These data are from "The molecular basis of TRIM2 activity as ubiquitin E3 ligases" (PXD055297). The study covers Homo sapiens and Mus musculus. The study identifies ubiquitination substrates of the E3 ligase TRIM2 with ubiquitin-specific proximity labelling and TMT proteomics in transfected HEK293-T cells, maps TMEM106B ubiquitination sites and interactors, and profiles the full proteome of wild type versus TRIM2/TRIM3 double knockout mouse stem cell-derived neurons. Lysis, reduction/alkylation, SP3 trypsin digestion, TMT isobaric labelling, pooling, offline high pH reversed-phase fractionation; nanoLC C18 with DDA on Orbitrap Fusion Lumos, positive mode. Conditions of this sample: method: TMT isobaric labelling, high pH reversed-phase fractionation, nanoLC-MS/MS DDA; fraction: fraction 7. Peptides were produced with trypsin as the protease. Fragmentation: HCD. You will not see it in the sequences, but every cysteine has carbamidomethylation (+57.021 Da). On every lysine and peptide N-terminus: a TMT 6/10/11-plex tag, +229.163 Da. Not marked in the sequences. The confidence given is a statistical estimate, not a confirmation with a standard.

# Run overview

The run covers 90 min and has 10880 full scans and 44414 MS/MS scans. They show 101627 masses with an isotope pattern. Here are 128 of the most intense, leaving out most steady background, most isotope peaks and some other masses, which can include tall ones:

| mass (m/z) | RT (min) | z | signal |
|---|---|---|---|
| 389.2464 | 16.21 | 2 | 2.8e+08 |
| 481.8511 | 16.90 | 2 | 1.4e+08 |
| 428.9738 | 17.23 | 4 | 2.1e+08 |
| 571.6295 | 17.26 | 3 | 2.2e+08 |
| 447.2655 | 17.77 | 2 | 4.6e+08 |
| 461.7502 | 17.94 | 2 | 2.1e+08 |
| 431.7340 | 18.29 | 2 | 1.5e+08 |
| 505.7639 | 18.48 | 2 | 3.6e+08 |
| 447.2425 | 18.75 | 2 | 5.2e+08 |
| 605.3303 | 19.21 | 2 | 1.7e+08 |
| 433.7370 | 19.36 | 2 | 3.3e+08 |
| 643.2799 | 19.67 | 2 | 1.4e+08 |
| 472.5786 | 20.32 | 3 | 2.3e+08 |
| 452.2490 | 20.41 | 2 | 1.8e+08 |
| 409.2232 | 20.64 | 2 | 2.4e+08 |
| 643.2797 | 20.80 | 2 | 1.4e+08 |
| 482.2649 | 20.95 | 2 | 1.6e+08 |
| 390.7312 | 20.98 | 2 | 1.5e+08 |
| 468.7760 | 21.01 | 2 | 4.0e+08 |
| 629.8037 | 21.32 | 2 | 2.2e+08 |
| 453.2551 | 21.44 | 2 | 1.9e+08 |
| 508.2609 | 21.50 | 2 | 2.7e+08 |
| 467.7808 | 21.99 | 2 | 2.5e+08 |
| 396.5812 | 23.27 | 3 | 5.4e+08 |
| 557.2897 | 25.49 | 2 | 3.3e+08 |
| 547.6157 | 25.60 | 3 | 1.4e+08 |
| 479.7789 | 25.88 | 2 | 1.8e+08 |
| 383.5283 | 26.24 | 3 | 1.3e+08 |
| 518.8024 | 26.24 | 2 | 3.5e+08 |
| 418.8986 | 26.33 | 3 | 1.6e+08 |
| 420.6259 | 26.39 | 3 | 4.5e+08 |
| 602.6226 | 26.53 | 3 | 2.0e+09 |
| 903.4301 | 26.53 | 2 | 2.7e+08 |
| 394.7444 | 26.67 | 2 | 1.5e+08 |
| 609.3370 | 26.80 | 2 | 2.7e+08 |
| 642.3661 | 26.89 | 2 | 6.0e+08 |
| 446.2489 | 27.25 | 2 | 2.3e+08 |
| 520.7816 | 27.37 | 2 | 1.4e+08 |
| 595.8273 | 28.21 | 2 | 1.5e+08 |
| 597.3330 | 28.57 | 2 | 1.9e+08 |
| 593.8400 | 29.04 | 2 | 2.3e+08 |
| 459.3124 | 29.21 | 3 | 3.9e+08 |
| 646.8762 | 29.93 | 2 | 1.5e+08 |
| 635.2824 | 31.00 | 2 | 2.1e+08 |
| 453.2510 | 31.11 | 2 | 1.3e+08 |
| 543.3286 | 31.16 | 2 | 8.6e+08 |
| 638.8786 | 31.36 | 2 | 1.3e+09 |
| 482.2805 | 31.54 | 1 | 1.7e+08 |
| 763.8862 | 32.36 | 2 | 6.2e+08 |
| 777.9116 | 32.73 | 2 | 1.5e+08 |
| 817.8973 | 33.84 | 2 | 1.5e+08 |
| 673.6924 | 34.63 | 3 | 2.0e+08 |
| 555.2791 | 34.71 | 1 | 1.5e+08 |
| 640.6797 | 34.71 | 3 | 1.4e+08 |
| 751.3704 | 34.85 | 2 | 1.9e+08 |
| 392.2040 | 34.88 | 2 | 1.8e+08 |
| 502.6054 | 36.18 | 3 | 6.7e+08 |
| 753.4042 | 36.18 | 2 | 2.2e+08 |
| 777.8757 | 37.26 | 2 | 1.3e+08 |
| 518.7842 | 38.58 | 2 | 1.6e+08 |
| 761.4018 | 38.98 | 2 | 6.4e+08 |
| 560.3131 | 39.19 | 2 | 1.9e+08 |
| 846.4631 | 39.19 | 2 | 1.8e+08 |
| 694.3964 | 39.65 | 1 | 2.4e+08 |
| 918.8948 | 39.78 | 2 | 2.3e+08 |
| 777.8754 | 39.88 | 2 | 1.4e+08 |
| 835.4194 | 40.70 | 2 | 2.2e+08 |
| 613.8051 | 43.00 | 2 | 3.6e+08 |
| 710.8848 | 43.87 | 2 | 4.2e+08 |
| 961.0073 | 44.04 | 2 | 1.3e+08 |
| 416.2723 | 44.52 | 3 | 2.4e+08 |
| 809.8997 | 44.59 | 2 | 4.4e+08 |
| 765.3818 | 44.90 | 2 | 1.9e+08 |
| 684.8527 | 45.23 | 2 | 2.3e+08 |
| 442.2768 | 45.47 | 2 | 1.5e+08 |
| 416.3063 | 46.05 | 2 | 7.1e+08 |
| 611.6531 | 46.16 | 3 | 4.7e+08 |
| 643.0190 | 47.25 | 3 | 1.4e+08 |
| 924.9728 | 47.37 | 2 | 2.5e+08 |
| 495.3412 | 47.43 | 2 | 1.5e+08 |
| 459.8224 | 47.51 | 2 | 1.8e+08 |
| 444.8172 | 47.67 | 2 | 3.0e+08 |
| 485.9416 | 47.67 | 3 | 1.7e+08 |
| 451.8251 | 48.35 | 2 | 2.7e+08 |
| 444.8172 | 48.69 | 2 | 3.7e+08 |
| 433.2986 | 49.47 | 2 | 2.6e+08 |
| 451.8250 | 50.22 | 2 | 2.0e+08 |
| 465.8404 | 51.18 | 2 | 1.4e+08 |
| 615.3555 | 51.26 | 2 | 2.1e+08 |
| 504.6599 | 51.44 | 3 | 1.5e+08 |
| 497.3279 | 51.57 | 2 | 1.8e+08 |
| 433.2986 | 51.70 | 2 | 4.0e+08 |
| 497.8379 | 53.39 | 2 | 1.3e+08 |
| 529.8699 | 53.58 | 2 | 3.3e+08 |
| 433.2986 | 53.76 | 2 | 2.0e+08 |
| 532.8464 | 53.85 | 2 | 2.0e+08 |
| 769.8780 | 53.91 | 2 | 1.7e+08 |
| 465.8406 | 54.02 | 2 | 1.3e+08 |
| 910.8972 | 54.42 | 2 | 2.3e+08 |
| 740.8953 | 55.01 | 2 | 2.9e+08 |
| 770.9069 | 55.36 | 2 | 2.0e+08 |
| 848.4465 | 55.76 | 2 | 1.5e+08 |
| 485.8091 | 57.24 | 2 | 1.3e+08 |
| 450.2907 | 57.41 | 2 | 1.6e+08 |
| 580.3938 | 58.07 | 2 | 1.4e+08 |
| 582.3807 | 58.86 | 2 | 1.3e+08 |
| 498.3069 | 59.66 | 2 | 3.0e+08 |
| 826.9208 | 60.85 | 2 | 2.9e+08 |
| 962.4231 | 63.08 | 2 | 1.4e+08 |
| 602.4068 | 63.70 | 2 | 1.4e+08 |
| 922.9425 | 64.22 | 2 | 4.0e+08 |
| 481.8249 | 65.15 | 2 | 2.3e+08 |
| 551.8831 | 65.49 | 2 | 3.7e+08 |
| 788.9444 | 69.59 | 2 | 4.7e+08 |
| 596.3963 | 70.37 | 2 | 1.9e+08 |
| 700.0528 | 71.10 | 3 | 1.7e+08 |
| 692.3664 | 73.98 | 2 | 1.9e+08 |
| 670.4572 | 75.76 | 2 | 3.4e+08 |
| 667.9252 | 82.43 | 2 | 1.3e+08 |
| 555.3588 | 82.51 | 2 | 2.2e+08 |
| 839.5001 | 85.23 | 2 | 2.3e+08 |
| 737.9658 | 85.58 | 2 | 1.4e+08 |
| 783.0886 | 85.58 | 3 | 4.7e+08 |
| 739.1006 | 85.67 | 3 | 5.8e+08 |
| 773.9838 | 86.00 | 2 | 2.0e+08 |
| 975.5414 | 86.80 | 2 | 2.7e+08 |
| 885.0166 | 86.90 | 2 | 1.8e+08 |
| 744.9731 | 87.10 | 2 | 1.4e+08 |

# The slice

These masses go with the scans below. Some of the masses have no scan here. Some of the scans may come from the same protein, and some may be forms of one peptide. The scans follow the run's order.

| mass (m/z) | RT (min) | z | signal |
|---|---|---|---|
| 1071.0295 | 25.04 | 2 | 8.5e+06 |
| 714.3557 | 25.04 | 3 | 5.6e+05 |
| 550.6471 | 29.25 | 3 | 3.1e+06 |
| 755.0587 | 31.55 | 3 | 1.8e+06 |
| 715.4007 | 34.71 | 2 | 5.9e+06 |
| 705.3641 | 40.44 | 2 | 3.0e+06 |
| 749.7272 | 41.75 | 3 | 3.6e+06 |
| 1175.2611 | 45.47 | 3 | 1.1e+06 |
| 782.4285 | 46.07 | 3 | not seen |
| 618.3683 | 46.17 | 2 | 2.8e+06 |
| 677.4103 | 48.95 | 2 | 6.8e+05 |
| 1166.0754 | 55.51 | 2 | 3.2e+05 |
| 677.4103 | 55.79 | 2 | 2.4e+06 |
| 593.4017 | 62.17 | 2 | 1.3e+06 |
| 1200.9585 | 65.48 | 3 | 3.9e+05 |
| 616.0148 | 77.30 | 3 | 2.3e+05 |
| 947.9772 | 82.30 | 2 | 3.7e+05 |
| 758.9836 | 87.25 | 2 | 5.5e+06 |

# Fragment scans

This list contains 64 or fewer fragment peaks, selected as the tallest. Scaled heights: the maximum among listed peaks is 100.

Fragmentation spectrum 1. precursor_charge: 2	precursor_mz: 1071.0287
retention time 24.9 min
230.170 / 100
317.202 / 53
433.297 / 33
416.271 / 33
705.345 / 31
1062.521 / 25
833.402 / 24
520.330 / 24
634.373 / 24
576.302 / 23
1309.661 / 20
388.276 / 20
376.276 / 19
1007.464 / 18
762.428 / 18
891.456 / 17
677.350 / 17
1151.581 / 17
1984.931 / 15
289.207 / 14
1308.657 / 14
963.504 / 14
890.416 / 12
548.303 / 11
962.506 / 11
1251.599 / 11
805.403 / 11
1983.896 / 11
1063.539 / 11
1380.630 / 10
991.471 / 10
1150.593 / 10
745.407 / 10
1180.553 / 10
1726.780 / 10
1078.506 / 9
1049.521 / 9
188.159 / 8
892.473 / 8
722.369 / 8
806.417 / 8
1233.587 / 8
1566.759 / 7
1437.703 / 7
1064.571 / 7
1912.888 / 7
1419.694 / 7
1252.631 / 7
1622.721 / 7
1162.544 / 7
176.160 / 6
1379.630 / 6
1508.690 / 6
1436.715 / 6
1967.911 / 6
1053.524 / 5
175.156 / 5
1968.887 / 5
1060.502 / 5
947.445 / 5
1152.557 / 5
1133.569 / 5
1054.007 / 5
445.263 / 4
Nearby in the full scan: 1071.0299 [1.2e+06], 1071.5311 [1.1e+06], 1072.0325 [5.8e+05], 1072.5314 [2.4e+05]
Peak assignments: 376.276 -> y1 | 433.297 -> y2 | 520.330 -> y3 | 634.373 -> y4 | 762.428 -> y5 | 962.506 -> y7 | 1150.593 -> y9 | 1308.657 -> y11 | 1436.715 -> y12 | 317.202 -> b1 | 416.271 -> b2 | 576.302 -> b3 | 705.345 -> b4 | 833.402 -> b5 | 890.416 -> b6 | 991.471 -> b7 | 1078.506 -> b8 | 1379.630 -> b11 | 745.407 -> y5-NH3 | 1133.569 -> y9-NH3 | 1419.694 -> y12-NH3 | 1060.502 -> b8-H2O | 289.207 -> a1 | 388.276 -> a2 | 548.303 -> a3 | 677.350 -> a4 | 805.403 -> a5 | 1062.521 -> precursor-NH3++ | 230.170 -> whole tag | 1309.661 -> y11 isotope | 1380.630 -> b11 isotope
Candidate sequences:
1. SVCEQGTSTAEQNSGK: confident, 99%
Source protein: TP53-binding protein 1 (Tp53bp1, P70399)

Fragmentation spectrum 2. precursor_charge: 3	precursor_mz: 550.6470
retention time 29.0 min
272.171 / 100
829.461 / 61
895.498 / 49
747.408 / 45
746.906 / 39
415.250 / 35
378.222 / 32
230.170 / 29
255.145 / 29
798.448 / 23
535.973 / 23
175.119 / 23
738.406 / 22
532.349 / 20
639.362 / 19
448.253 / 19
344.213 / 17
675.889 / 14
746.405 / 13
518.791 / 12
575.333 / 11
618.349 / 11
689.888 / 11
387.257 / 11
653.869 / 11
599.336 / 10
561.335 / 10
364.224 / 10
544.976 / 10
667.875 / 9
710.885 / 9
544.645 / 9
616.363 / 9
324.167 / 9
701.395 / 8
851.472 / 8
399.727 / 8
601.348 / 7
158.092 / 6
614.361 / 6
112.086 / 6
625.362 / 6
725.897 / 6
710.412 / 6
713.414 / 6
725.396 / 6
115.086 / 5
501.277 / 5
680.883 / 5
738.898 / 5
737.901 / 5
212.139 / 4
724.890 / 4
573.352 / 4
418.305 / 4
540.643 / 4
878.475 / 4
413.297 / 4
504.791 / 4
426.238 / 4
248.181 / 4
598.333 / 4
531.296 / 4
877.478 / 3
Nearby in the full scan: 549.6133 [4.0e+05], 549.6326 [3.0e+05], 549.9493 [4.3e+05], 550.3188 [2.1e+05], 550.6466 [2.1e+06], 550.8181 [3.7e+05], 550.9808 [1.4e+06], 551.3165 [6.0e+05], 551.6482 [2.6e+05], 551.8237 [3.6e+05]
Peak assignments: 175.119 -> y1 | 272.171 -> y2 | 501.277 -> y4 | 614.361 -> y5 | 701.395 -> y6 | 798.448 -> y7 | 399.727 -> y7++ | 895.498 -> y8 | 448.253 -> y8++ | 618.349 -> y11++ | 653.869 -> y12++ | 344.213 -> b1 | 415.250 -> b2 | 599.336 -> b4 | 378.222 -> b5++ | 518.791 -> b8++ | 575.333 -> b9++ | 639.362 -> b10++ | 689.888 -> b11++ | 738.406 -> b12++ | 158.092 -> y1-NH3 | 255.145 -> y2-NH3 | 878.475 -> y8-NH3 | 680.883 -> b11-H2O++ | 387.257 -> a2 | 544.645 -> precursor-H2O+++ | 544.976 -> precursor-NH3+++ | 426.238 -> internal PSIQ | 112.086 -> R-NH3 immonium | 230.170 -> whole tag
Candidate sequences:
1. NAPSRPPSIQTPR: confident, 99%
Source protein: ATPase MORC2A (Morc2a, Q69ZX6)

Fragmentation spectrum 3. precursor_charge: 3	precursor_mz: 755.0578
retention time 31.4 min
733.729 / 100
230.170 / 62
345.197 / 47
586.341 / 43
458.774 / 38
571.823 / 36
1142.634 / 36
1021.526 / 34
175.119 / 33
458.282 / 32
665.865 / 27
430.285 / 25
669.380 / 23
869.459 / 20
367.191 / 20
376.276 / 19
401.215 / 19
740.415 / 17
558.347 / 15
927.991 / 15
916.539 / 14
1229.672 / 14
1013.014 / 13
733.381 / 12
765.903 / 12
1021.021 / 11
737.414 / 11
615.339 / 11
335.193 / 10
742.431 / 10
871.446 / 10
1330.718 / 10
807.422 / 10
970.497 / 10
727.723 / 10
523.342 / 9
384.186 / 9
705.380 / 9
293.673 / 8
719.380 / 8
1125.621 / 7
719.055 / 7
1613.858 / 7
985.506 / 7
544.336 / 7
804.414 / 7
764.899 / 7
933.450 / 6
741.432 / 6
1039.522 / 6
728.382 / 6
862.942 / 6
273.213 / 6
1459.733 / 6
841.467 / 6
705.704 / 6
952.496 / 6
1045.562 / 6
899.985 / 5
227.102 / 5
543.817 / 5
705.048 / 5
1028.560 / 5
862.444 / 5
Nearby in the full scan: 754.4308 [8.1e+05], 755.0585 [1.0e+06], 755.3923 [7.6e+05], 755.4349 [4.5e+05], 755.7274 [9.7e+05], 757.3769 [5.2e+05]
Peak assignments: 175.119 -> y1 | 401.215 -> y3 | 916.539 -> y6 | 458.774 -> y6++ | 1142.634 -> y8 | 571.823 -> y8++ | 1229.672 -> y9 | 615.339 -> y9++ | 1330.718 -> y10 | 665.865 -> y10++ | 765.903 -> y12++ | 345.197 -> b1 | 458.282 -> b2 | 586.341 -> b3 | 733.381 -> b4 | 804.414 -> b5 | 933.450 -> b6 | 384.186 -> y3-NH3 | 1028.560 -> y7-NH3 | 1125.621 -> y8-NH3 | 669.380 -> b4-CH4SO | 740.415 -> b5-CH4SO | 869.459 -> b6-CH4SO | 430.285 -> a2 | 558.347 -> a3 | 705.380 -> a4 | 733.729 -> precursor-CH4SO+++ | 227.102 -> internal PE | 742.431 -> internal PEGTK | 230.170 -> whole tag
Candidate sequences:
1. DIQM(ox)AETSPEGTKPER: confident, 99%
Source protein: ATPase MORC2A (Morc2a, Q69ZX6) (or a close relative)

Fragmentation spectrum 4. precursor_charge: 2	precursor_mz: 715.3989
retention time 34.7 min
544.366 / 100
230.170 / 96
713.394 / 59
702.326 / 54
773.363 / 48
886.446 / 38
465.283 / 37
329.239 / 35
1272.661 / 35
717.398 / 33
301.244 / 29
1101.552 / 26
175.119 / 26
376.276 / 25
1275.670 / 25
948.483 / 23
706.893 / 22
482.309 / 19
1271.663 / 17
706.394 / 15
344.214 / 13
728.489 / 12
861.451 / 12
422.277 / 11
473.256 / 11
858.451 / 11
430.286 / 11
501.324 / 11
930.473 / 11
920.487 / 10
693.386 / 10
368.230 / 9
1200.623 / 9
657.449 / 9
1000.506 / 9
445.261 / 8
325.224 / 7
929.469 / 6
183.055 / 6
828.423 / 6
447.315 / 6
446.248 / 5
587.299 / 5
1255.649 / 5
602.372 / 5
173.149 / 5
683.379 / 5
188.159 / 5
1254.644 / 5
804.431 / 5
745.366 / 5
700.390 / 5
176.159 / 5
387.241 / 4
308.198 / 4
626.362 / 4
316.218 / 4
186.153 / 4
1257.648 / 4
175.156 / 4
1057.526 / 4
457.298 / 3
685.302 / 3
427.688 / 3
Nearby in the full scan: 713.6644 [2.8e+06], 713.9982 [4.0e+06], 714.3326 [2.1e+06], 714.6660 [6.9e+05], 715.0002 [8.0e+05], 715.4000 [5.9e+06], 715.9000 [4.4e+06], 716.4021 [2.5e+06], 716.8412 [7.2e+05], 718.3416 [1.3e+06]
Peak assignments: 175.119 -> y1 | 482.309 -> y4 | 626.362 -> y6 | 713.394 -> y7 | 828.423 -> y8 | 929.469 -> y9 | 1000.506 -> y10 | 1101.552 -> y11 | 329.239 -> b1 | 430.286 -> b2 | 501.324 -> b3 | 602.372 -> b4 | 717.398 -> b5 | 804.431 -> b6 | 861.451 -> b7 | 948.483 -> b8 | 368.230 -> y3-NH3 | 465.283 -> y4-NH3 | 930.473 -> b8-H2O | 301.244 -> a1 | 920.487 -> a8 | 706.394 -> precursor-H2O++ | 308.198 -> internal PPL | 230.170 -> whole tag | 706.893 -> precursor-H2O++ isotope
Candidate sequences:
1. VTATDSGSPPLR: confident, 99%
Source protein: Protocadherin-16 (Dchs1, E9PVD3)

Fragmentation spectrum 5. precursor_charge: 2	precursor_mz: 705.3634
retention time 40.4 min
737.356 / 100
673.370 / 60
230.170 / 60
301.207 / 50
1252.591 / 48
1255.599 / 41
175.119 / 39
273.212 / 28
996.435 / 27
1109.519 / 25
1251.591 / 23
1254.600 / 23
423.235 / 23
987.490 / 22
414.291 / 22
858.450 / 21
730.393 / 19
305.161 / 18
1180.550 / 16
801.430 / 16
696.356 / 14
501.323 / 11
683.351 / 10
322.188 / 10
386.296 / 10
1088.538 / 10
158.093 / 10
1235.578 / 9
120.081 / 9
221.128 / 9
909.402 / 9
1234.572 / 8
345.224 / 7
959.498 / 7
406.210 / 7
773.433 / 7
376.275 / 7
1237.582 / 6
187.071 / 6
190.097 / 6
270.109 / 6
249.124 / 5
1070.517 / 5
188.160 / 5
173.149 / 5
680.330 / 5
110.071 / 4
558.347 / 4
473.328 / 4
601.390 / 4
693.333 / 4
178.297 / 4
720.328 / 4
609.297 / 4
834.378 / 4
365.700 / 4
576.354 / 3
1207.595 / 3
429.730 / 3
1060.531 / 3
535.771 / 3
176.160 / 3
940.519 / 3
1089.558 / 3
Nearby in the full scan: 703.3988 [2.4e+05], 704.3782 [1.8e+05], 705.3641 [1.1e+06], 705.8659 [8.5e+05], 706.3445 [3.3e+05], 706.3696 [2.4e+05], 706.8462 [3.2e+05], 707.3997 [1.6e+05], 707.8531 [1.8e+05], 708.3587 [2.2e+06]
Peak assignments: 175.119 -> y1 | 322.188 -> y2 | 423.235 -> y3 | 609.297 -> y5 | 680.330 -> y6 | 737.356 -> y7 | 909.402 -> y9 | 996.435 -> y10 | 1109.519 -> y11 | 301.207 -> b1 | 414.291 -> b2 | 501.323 -> b3 | 558.347 -> b4 | 673.370 -> b5 | 730.393 -> b6 | 801.430 -> b7 | 858.450 -> b8 | 987.490 -> b9 | 1088.538 -> b10 | 158.093 -> y1-NH3 | 305.161 -> y2-NH3 | 406.210 -> y3-NH3 | 720.328 -> y7-NH3 | 834.378 -> y8-H2O | 1070.517 -> b10-H2O | 273.212 -> a1 | 386.296 -> a2 | 473.328 -> a3 | 773.433 -> a7 | 959.498 -> a9 | 696.356 -> precursor-H2O++ | 187.071 -> internal GE | 221.128 -> internal TF-CO | 249.124 -> internal TF | 120.081 -> F immonium | 230.170 -> whole tag
Candidate sequences:
1. ALSGDGAGETFR: confident, 99%
Source protein: Protocadherin-16 (Dchs1, E9PVD3)

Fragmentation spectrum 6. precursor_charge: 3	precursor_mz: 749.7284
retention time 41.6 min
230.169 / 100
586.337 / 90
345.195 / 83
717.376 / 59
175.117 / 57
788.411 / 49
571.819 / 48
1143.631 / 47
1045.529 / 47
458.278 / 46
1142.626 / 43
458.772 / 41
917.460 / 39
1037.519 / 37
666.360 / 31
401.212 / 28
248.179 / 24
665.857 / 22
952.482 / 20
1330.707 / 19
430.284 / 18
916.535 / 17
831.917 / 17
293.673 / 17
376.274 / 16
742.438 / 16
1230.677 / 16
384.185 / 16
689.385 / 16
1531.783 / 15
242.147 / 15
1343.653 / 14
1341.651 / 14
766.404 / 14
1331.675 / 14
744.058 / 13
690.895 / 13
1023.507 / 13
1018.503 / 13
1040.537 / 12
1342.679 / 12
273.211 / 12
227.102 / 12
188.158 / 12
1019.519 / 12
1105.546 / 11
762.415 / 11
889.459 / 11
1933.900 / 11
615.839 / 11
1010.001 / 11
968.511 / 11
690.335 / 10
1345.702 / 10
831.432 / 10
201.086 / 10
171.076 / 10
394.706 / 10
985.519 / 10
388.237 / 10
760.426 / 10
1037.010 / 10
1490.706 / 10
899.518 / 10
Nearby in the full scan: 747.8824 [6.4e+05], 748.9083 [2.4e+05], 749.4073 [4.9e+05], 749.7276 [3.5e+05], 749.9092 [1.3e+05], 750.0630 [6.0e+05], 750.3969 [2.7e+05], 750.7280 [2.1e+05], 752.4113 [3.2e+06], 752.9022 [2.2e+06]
Compared with scan 3, the neutral mass is about 15.99 Da lighter. Shared peaks include scan 3's y1, y3, y6, y6++, y8, y8++, y10 and y10++. Shifted by that mass: that scan's b4 to 717.376, b5 to 788.411, b6 to 917.460.
Peak assignments: 175.117 -> y1 | 401.212 -> y3 | 916.535 -> y6 | 458.772 -> y6++ | 1142.626 -> y8 | 571.819 -> y8++ | 1330.707 -> y10 | 665.857 -> y10++ | 345.195 -> b1 | 458.278 -> b2 | 586.337 -> b3 | 717.376 -> b4 | 788.411 -> b5 | 917.460 -> b6 | 1018.503 -> b7 | 384.185 -> y3-NH3 | 899.518 -> y6-NH3 | 430.284 -> a2 | 689.385 -> a4 | 889.459 -> a6 | 201.086 -> internal AE | 227.102 -> internal PE | 242.147 -> internal IQ | 230.169 -> whole tag | 666.360 -> y10++ isotope | 1143.631 -> y8 isotope
Candidate sequences:
1. DIQMAETSPEGTKPER: confident, 99%
Source protein: ATPase MORC2A (Morc2a, Q69ZX6) (or a close relative)

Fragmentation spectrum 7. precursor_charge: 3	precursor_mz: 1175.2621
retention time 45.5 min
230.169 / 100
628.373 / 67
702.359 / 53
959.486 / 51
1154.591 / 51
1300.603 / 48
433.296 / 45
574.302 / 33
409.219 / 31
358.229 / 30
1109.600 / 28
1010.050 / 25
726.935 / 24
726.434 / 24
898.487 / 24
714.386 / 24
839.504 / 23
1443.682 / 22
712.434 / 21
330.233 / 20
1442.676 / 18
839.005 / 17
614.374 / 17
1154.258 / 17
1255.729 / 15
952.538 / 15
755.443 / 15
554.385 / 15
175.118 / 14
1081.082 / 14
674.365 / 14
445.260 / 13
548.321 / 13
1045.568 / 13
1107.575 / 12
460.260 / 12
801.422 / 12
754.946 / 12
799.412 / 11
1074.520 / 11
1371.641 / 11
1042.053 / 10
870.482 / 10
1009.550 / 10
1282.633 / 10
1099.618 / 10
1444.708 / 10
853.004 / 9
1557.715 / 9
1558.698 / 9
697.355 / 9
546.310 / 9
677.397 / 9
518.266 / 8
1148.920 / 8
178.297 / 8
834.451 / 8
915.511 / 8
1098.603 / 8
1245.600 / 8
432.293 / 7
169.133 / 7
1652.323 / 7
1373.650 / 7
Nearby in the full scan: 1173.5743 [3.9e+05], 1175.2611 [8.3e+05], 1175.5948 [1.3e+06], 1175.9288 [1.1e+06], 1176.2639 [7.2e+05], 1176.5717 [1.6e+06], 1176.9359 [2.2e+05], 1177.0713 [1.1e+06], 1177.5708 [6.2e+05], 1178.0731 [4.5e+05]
Peak assignments: 175.118 -> y1 | 518.266 -> y4 | 714.386 -> y6 | 801.422 -> y7 | 959.486 -> y9 | 1074.520 -> y10 | 1300.603 -> y12 | 1371.641 -> y13 | 1442.676 -> y14 | 1557.715 -> y15 | 358.229 -> b1 | 445.260 -> b2 | 574.302 -> b3 | 702.359 -> b4 | 799.412 -> b5 | 898.487 -> b6 | 1255.729 -> b7 | 628.373 -> b7++ | 726.434 -> b9++ | 754.946 -> b10++ | 853.004 -> b12++ | 697.355 -> y6-NH3 | 330.233 -> a1 | 546.310 -> a3 | 674.365 -> a4 | 870.482 -> a6 | 554.385 -> internal PVK | 230.169 -> whole tag | 726.935 -> b9++ isotope | 755.443 -> b10++ isotope | 1443.682 -> y14 isotope
Candidate sequences:
1. QSEQPVKPVGPVM(ox)DDAAPEDSASPVSQQR: confident, 99%
Source protein: TP53-binding protein 1 (Tp53bp1, P70399)

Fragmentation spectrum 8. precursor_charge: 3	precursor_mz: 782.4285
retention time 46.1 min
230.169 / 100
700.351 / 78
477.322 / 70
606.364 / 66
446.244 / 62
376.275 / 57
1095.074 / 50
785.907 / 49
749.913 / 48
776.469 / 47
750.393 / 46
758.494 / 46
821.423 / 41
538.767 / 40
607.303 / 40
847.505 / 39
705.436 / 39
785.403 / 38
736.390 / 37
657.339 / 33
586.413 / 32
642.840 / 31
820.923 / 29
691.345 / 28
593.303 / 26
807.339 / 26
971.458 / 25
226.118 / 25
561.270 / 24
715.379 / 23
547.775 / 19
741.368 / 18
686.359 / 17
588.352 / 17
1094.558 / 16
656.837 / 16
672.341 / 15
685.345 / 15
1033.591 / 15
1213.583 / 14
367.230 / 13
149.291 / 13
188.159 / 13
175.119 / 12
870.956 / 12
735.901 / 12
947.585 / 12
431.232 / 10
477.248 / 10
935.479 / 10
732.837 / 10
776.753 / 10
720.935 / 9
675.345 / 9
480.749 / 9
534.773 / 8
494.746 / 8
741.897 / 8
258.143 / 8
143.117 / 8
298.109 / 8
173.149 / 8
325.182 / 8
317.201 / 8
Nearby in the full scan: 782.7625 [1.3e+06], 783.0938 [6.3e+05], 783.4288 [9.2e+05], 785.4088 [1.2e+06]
Peak assignments: 376.275 -> y1 | 477.322 -> y2 | 606.364 -> y3 | 705.436 -> y4 | 776.469 -> y5 | 847.505 -> y6 | 317.201 -> b1 | 446.244 -> b2 | 561.270 -> b3 | 494.746 -> b7++ | 607.303 -> b9++ | 656.837 -> b10++ | 700.351 -> b11++ | 785.403 -> b13++ | 820.923 -> b14++ | 588.352 -> y3-H2O | 971.458 -> b7-NH3 | 691.345 -> b11-H2O++ | 741.368 -> b12-NH3++ | 776.753 -> precursor-NH3+++ | 226.118 -> internal PQ | 258.143 -> internal SVA | 230.169 -> whole tag | 785.907 -> b13++ isotope | 821.423 -> b14++ isotope
Candidate sequences:
1. SEDRPSSPQVSVAAVETK: confident, 99%
Source protein: TP53-binding protein 1 (Tp53bp1, P70399)

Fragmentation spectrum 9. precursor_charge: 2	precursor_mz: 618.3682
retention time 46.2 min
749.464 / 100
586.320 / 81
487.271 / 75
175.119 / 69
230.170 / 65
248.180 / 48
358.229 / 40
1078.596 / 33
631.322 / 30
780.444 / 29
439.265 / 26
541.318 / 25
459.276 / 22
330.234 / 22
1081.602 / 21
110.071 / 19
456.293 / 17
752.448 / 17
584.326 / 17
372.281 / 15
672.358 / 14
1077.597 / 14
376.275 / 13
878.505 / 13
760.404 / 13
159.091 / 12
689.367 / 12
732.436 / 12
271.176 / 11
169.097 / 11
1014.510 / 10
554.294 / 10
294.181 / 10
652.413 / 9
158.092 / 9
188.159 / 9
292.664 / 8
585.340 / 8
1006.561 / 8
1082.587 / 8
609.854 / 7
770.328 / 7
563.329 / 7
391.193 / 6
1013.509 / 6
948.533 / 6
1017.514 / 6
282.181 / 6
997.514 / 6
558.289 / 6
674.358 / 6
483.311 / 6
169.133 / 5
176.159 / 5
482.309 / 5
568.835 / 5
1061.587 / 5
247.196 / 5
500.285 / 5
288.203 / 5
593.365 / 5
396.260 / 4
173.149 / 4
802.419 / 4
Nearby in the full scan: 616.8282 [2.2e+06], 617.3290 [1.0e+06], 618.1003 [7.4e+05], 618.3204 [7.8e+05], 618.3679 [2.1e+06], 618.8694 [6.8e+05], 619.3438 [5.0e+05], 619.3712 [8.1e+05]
Peak assignments: 175.119 -> y1 | 288.203 -> y2 | 456.293 -> y4 | 652.413 -> y6 | 749.464 -> y7 | 878.505 -> y8 | 358.229 -> b1 | 487.271 -> b2 | 584.326 -> b3 | 780.444 -> b5 | 948.533 -> b7 | 158.092 -> y1-NH3 | 271.176 -> y2-NH3 | 439.265 -> y4-NH3 | 732.436 -> y7-NH3 | 330.234 -> a1 | 459.276 -> a2 | 752.448 -> a5 | 609.854 -> precursor-NH3++ | 169.097 -> internal PA | 282.181 -> internal PAL | 294.181 -> internal PPV | 230.170 -> whole tag
Candidate sequences:
1. QEPPVPALR: confident, 99%
Source protein: Protocadherin-16 (Dchs1, E9PVD3)

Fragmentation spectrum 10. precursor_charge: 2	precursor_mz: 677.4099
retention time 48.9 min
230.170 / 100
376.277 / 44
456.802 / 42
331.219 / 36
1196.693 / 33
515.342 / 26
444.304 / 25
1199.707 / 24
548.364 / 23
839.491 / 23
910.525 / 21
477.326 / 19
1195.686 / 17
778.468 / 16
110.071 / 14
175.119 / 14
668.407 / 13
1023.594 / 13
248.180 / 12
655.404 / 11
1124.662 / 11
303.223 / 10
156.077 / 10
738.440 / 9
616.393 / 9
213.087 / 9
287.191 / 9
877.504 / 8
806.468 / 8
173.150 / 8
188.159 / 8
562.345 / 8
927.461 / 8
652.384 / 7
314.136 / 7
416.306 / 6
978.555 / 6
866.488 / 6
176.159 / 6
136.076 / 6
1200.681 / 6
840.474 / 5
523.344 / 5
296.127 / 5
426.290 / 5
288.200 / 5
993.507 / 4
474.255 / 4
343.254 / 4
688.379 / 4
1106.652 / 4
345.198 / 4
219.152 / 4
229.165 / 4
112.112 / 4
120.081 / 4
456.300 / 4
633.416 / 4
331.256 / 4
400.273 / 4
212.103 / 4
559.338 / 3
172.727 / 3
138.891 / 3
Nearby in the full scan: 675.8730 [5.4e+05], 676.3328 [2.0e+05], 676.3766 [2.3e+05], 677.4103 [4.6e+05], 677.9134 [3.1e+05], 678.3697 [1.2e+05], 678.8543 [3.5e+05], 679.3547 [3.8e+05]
Peak assignments: 376.277 -> y1 | 477.326 -> y2 | 548.364 -> y3 | 738.440 -> y4 | 839.491 -> y5 | 910.525 -> y6 | 331.219 -> b1 | 444.304 -> b2 | 515.342 -> b3 | 616.393 -> b4 | 806.468 -> b5 | 877.504 -> b6 | 978.555 -> b7 | 426.290 -> b2-H2O | 303.223 -> a1 | 416.306 -> a2 | 778.468 -> a5 | 668.407 -> precursor-H2O++ | 230.170 -> whole tag
Candidate sequences:
1. TLATW(kyn)ATK: fairly confident, 90%
Source protein: Importin subunit beta-1 (Kpnb1, P70168)

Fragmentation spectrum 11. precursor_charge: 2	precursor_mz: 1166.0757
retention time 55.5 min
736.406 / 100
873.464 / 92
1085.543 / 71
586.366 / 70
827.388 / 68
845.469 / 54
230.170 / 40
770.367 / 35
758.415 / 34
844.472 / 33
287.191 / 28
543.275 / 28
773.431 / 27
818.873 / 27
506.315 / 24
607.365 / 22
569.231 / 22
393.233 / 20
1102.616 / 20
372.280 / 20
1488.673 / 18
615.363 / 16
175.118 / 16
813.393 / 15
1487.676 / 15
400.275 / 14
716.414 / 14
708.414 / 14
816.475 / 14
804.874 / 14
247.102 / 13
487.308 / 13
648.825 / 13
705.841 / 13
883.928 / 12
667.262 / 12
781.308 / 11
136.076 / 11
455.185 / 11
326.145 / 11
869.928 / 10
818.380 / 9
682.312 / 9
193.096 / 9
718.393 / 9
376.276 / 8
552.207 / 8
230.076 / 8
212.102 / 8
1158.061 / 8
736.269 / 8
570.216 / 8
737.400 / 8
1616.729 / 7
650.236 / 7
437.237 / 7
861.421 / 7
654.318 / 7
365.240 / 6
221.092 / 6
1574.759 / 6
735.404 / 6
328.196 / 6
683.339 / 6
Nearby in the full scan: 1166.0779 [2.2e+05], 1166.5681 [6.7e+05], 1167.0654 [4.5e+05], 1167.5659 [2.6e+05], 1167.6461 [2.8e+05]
Peak assignments: 175.118 -> y1 | 586.366 -> y6 | 758.415 -> y8 | 1487.676 -> y14 | 287.191 -> b1 | 400.275 -> b2 | 487.308 -> b3 | 615.363 -> b4 | 716.414 -> b5 | 773.431 -> b6 | 844.472 -> b7 | 328.196 -> y3-NH3 | 372.280 -> a2 | 816.475 -> a7 | 230.170 -> whole tag | 1488.673 -> y14 isotope
Candidate sequences:
1. GISQTGAPVCEEDGDAGLGIR: confident, 99%
Source protein: TP53-binding protein 1 (Tp53bp1, P70399)

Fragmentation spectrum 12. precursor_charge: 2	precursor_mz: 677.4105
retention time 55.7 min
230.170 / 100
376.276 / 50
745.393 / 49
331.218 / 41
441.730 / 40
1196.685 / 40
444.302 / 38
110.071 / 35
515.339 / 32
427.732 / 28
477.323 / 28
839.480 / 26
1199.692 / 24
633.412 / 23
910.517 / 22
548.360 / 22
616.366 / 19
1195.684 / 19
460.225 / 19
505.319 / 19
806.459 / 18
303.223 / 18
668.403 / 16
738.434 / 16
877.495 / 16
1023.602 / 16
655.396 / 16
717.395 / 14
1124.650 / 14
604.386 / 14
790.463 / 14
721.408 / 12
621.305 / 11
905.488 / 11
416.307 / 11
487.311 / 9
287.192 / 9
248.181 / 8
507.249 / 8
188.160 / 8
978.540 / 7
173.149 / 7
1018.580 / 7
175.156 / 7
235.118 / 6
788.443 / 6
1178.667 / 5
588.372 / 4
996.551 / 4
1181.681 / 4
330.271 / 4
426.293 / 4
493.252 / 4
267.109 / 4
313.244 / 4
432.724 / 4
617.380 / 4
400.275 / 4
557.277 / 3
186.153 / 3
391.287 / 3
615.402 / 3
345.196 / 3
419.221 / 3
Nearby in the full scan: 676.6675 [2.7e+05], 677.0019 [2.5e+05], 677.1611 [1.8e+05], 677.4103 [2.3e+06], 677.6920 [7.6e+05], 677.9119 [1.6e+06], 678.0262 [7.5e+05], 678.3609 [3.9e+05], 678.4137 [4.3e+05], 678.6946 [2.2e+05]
The same precursor as scan 10, but 7 min later. The peaks in common include that scan's b6, b7, y1, y2, y3, y4, y5 and y6.
Peak assignments: 376.276 -> y1 | 477.323 -> y2 | 548.360 -> y3 | 738.434 -> y4 | 839.480 -> y5 | 910.517 -> y6 | 1023.602 -> y7 | 331.218 -> b1 | 444.302 -> b2 | 515.339 -> b3 | 806.459 -> b5 | 877.495 -> b6 | 978.540 -> b7 | 721.408 -> y4-NH3 | 426.293 -> b2-H2O | 788.443 -> b5-H2O | 303.223 -> a1 | 416.307 -> a2 | 668.403 -> precursor-H2O++ | 230.170 -> whole tag
Candidate sequences:
1. TLATW(kyn)ATK: fairly confident, 90%
Source protein: Importin subunit beta-1 (Kpnb1, P70168)

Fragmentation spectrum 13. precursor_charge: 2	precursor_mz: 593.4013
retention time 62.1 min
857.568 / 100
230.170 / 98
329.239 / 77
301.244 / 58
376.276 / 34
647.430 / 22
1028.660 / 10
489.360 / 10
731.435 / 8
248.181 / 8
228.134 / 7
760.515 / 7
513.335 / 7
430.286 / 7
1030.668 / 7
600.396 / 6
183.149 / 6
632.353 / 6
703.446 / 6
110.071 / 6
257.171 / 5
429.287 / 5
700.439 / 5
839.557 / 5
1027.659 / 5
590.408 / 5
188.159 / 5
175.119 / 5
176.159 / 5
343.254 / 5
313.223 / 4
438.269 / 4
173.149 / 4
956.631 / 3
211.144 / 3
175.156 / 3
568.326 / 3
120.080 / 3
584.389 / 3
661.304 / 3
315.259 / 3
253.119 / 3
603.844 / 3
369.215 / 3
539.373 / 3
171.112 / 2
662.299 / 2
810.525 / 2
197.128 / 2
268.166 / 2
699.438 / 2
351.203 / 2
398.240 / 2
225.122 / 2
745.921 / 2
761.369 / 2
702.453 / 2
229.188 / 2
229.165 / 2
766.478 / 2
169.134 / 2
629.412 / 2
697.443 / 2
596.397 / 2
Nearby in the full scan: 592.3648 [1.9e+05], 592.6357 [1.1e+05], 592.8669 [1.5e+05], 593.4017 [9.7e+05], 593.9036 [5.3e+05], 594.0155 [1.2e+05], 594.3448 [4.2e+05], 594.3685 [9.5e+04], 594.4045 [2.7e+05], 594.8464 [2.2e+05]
Peak assignments: 376.276 -> y1 | 489.360 -> y2 | 590.408 -> y3 | 647.430 -> y4 | 760.515 -> y5 | 857.568 -> y6 | 429.287 -> y6++ | 329.239 -> b1 | 539.373 -> b3 | 596.397 -> b4 | 697.443 -> b5 | 810.525 -> b6 | 839.557 -> y6-H2O | 301.244 -> a1 | 171.112 -> internal LG | 183.149 -> internal PL-CO | 211.144 -> internal PL | 268.166 -> internal PLG | 369.215 -> internal PLGT | 230.170 -> whole tag
Candidate sequences:
1. VPLGTLK: confident, 99%
Source protein: ATPase MORC2A (Morc2a, Q69ZX6)

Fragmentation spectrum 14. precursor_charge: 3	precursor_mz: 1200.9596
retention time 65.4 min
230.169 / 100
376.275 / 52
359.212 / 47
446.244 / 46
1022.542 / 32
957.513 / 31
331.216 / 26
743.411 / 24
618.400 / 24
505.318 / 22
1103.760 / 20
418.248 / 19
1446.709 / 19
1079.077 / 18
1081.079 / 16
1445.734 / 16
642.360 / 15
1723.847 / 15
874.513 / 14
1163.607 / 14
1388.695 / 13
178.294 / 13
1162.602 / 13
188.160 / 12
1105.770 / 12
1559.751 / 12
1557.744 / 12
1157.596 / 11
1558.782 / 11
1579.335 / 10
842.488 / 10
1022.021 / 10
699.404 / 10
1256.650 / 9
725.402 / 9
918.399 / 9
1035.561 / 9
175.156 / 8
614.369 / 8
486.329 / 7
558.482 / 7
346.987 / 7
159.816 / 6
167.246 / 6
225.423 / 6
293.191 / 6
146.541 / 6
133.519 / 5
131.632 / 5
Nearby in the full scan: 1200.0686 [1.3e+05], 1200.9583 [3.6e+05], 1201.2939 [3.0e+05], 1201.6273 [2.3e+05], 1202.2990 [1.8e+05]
Peak assignments: 376.275 -> y1 | 505.318 -> y2 | 618.400 -> y3 | 874.513 -> y5 | 1162.602 -> y8 | 1388.695 -> y10 | 1445.734 -> y11 | 1558.782 -> y12 | 359.212 -> b1 | 446.244 -> b2 | 642.360 -> b4 | 743.411 -> b5 | 842.488 -> b6 | 957.513 -> b7 | 1157.596 -> b9 | 1256.650 -> b10 | 1557.744 -> b13 | 1022.021 -> b15++ | 725.402 -> b5-H2O | 331.216 -> a1 | 418.248 -> a2 | 614.369 -> a4 | 230.169 -> whole tag | 1163.607 -> y8 isotope
Candidate sequences:
1. ESPVTVDAEVADDKQLGPEGACQQLEK: confident, 99%
Source protein: TP53-binding protein 1 (Tp53bp1, P70399)

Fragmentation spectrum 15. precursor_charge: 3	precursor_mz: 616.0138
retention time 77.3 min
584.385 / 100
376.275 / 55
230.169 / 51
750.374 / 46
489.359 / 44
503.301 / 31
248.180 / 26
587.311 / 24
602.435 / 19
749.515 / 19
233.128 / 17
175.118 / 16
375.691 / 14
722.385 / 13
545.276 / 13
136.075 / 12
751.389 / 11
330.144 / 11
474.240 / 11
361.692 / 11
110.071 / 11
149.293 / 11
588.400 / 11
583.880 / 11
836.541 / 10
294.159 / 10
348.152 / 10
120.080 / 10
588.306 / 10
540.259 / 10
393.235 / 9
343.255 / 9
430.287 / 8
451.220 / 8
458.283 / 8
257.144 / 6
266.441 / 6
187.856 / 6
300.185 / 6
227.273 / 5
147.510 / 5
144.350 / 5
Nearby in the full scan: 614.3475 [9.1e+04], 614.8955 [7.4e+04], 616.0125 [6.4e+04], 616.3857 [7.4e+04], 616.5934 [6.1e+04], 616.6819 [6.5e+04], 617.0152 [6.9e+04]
Peak assignments: 376.275 -> y1 | 489.359 -> y2 | 602.435 -> y3 | 749.515 -> y4 | 836.541 -> y5 | 393.235 -> b1 | 587.311 -> b3 | 294.159 -> b3++ | 750.374 -> b4 | 375.691 -> b4++ | 540.259 -> b7-H2O++ | 722.385 -> a4 | 330.144 -> internal PYS-H2O | 348.152 -> internal PYS | 110.071 -> H immonium | 120.080 -> F immonium | 136.075 -> Y immonium | 230.169 -> whole tag
Candidate sequences:
1. YHGYPYSFLIK: confident, 99%
Source protein: Dolichyl-diphosphooligosaccharide--protein glycosyltransferase subunit TUSC3 (Tusc3, Q8BTV1)

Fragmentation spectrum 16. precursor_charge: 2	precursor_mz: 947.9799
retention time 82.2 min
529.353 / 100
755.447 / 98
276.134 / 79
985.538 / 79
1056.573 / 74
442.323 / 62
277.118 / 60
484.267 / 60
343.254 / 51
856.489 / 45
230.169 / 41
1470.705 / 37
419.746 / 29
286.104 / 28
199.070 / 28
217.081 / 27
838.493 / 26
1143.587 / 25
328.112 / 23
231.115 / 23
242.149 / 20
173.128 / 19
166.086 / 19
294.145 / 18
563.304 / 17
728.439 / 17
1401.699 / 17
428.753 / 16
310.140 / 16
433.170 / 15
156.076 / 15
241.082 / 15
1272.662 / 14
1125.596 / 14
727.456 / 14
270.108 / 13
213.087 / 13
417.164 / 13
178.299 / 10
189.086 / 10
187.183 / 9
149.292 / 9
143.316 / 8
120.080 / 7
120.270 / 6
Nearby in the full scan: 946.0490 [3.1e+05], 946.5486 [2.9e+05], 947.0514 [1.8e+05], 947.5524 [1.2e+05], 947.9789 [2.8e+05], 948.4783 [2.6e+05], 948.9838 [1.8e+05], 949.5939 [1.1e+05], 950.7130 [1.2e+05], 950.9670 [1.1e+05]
Peak assignments: 166.086 -> y1 | 294.145 -> y2 | 343.254 -> b1 | 442.323 -> b2 | 529.353 -> b3 | 755.447 -> b5 | 856.489 -> b6 | 985.538 -> b7 | 1056.573 -> b8 | 1272.662 -> b10 | 1401.699 -> b11 | 276.134 -> y2-H2O | 277.118 -> y2-NH3 | 838.493 -> b6-H2O | 1125.596 -> b9-H2O | 1470.705 -> b12-H2O | 727.456 -> a5 | 189.086 -> internal SE-CO | 199.070 -> internal SE-H2O | 217.081 -> internal SE | 242.149 -> internal LQ | 417.164 -> internal EASE | 120.080 -> F immonium | 230.169 -> whole tag
Candidate sequences:
1. LVSPETEASEESLQF: confident, 99%
Source protein: TP53-binding protein 1 (Tp53bp1, P70399)

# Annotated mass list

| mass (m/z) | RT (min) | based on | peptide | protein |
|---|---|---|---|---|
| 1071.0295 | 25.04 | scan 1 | SVCEQGTSTAEQNSGK | Tp53bp1 |
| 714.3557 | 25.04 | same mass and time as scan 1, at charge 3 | SVCEQGTSTAEQNSGK | Tp53bp1 |
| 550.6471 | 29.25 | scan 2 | NAPSRPPSIQTPR | Morc2a |
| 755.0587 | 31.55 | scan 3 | DIQM(ox)AETSPEGTKPER | Morc2a (or a close relative) |
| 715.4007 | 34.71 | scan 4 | VTATDSGSPPLR | Dchs1 |
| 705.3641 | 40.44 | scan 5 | ALSGDGAGETFR | Dchs1 |
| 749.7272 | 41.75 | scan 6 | DIQMAETSPEGTKPER | Morc2a (or a close relative) |
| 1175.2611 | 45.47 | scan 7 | QSEQPVKPVGPVM(ox)DDAAPEDSASPVSQQR | Tp53bp1 |
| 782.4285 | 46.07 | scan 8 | SEDRPSSPQVSVAAVETK | Tp53bp1 |
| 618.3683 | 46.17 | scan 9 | QEPPVPALR | Dchs1 |
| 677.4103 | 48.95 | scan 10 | TLATW(kyn)ATK | Kpnb1 |
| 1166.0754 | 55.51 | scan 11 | GISQTGAPVCEEDGDAGLGIR | Tp53bp1 |
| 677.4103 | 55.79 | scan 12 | TLATW(kyn)ATK | Kpnb1 |
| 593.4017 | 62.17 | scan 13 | VPLGTLK | Morc2a |
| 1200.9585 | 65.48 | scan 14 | ESPVTVDAEVADDKQLGPEGACQQLEK | Tp53bp1 |
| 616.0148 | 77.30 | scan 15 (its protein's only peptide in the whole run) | YHGYPYSFLIK | Tusc3 (rests on one peptide) |
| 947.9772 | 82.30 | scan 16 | LVSPETEASEESLQF | Tp53bp1 |
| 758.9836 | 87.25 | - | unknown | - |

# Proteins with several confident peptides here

- Scans 1, 7, 8, 11, 14 and 16: 6 peptides of TP53-binding protein 1 (Tp53bp1, P70399). These scans cover residues 262-279, 850-876, 981-995, 1074-1102, 1173-1188 and 1363-1383 of its 1969 residues.
- Scans 2, 3, 6 and 13: 3 peptides of ATPase MORC2A (Morc2a, Q69ZX6). These scans cover residues 222-237, 545-551 and 623-635 of its 1030 residues. 1 of the peptides could also come from a close relative.
- Scans 4, 5 and 9: 3 peptides of Protocadherin-16 (Dchs1, E9PVD3). These scans cover residues 175-186, 436-447 and 1472-1480 of its 3291 residues.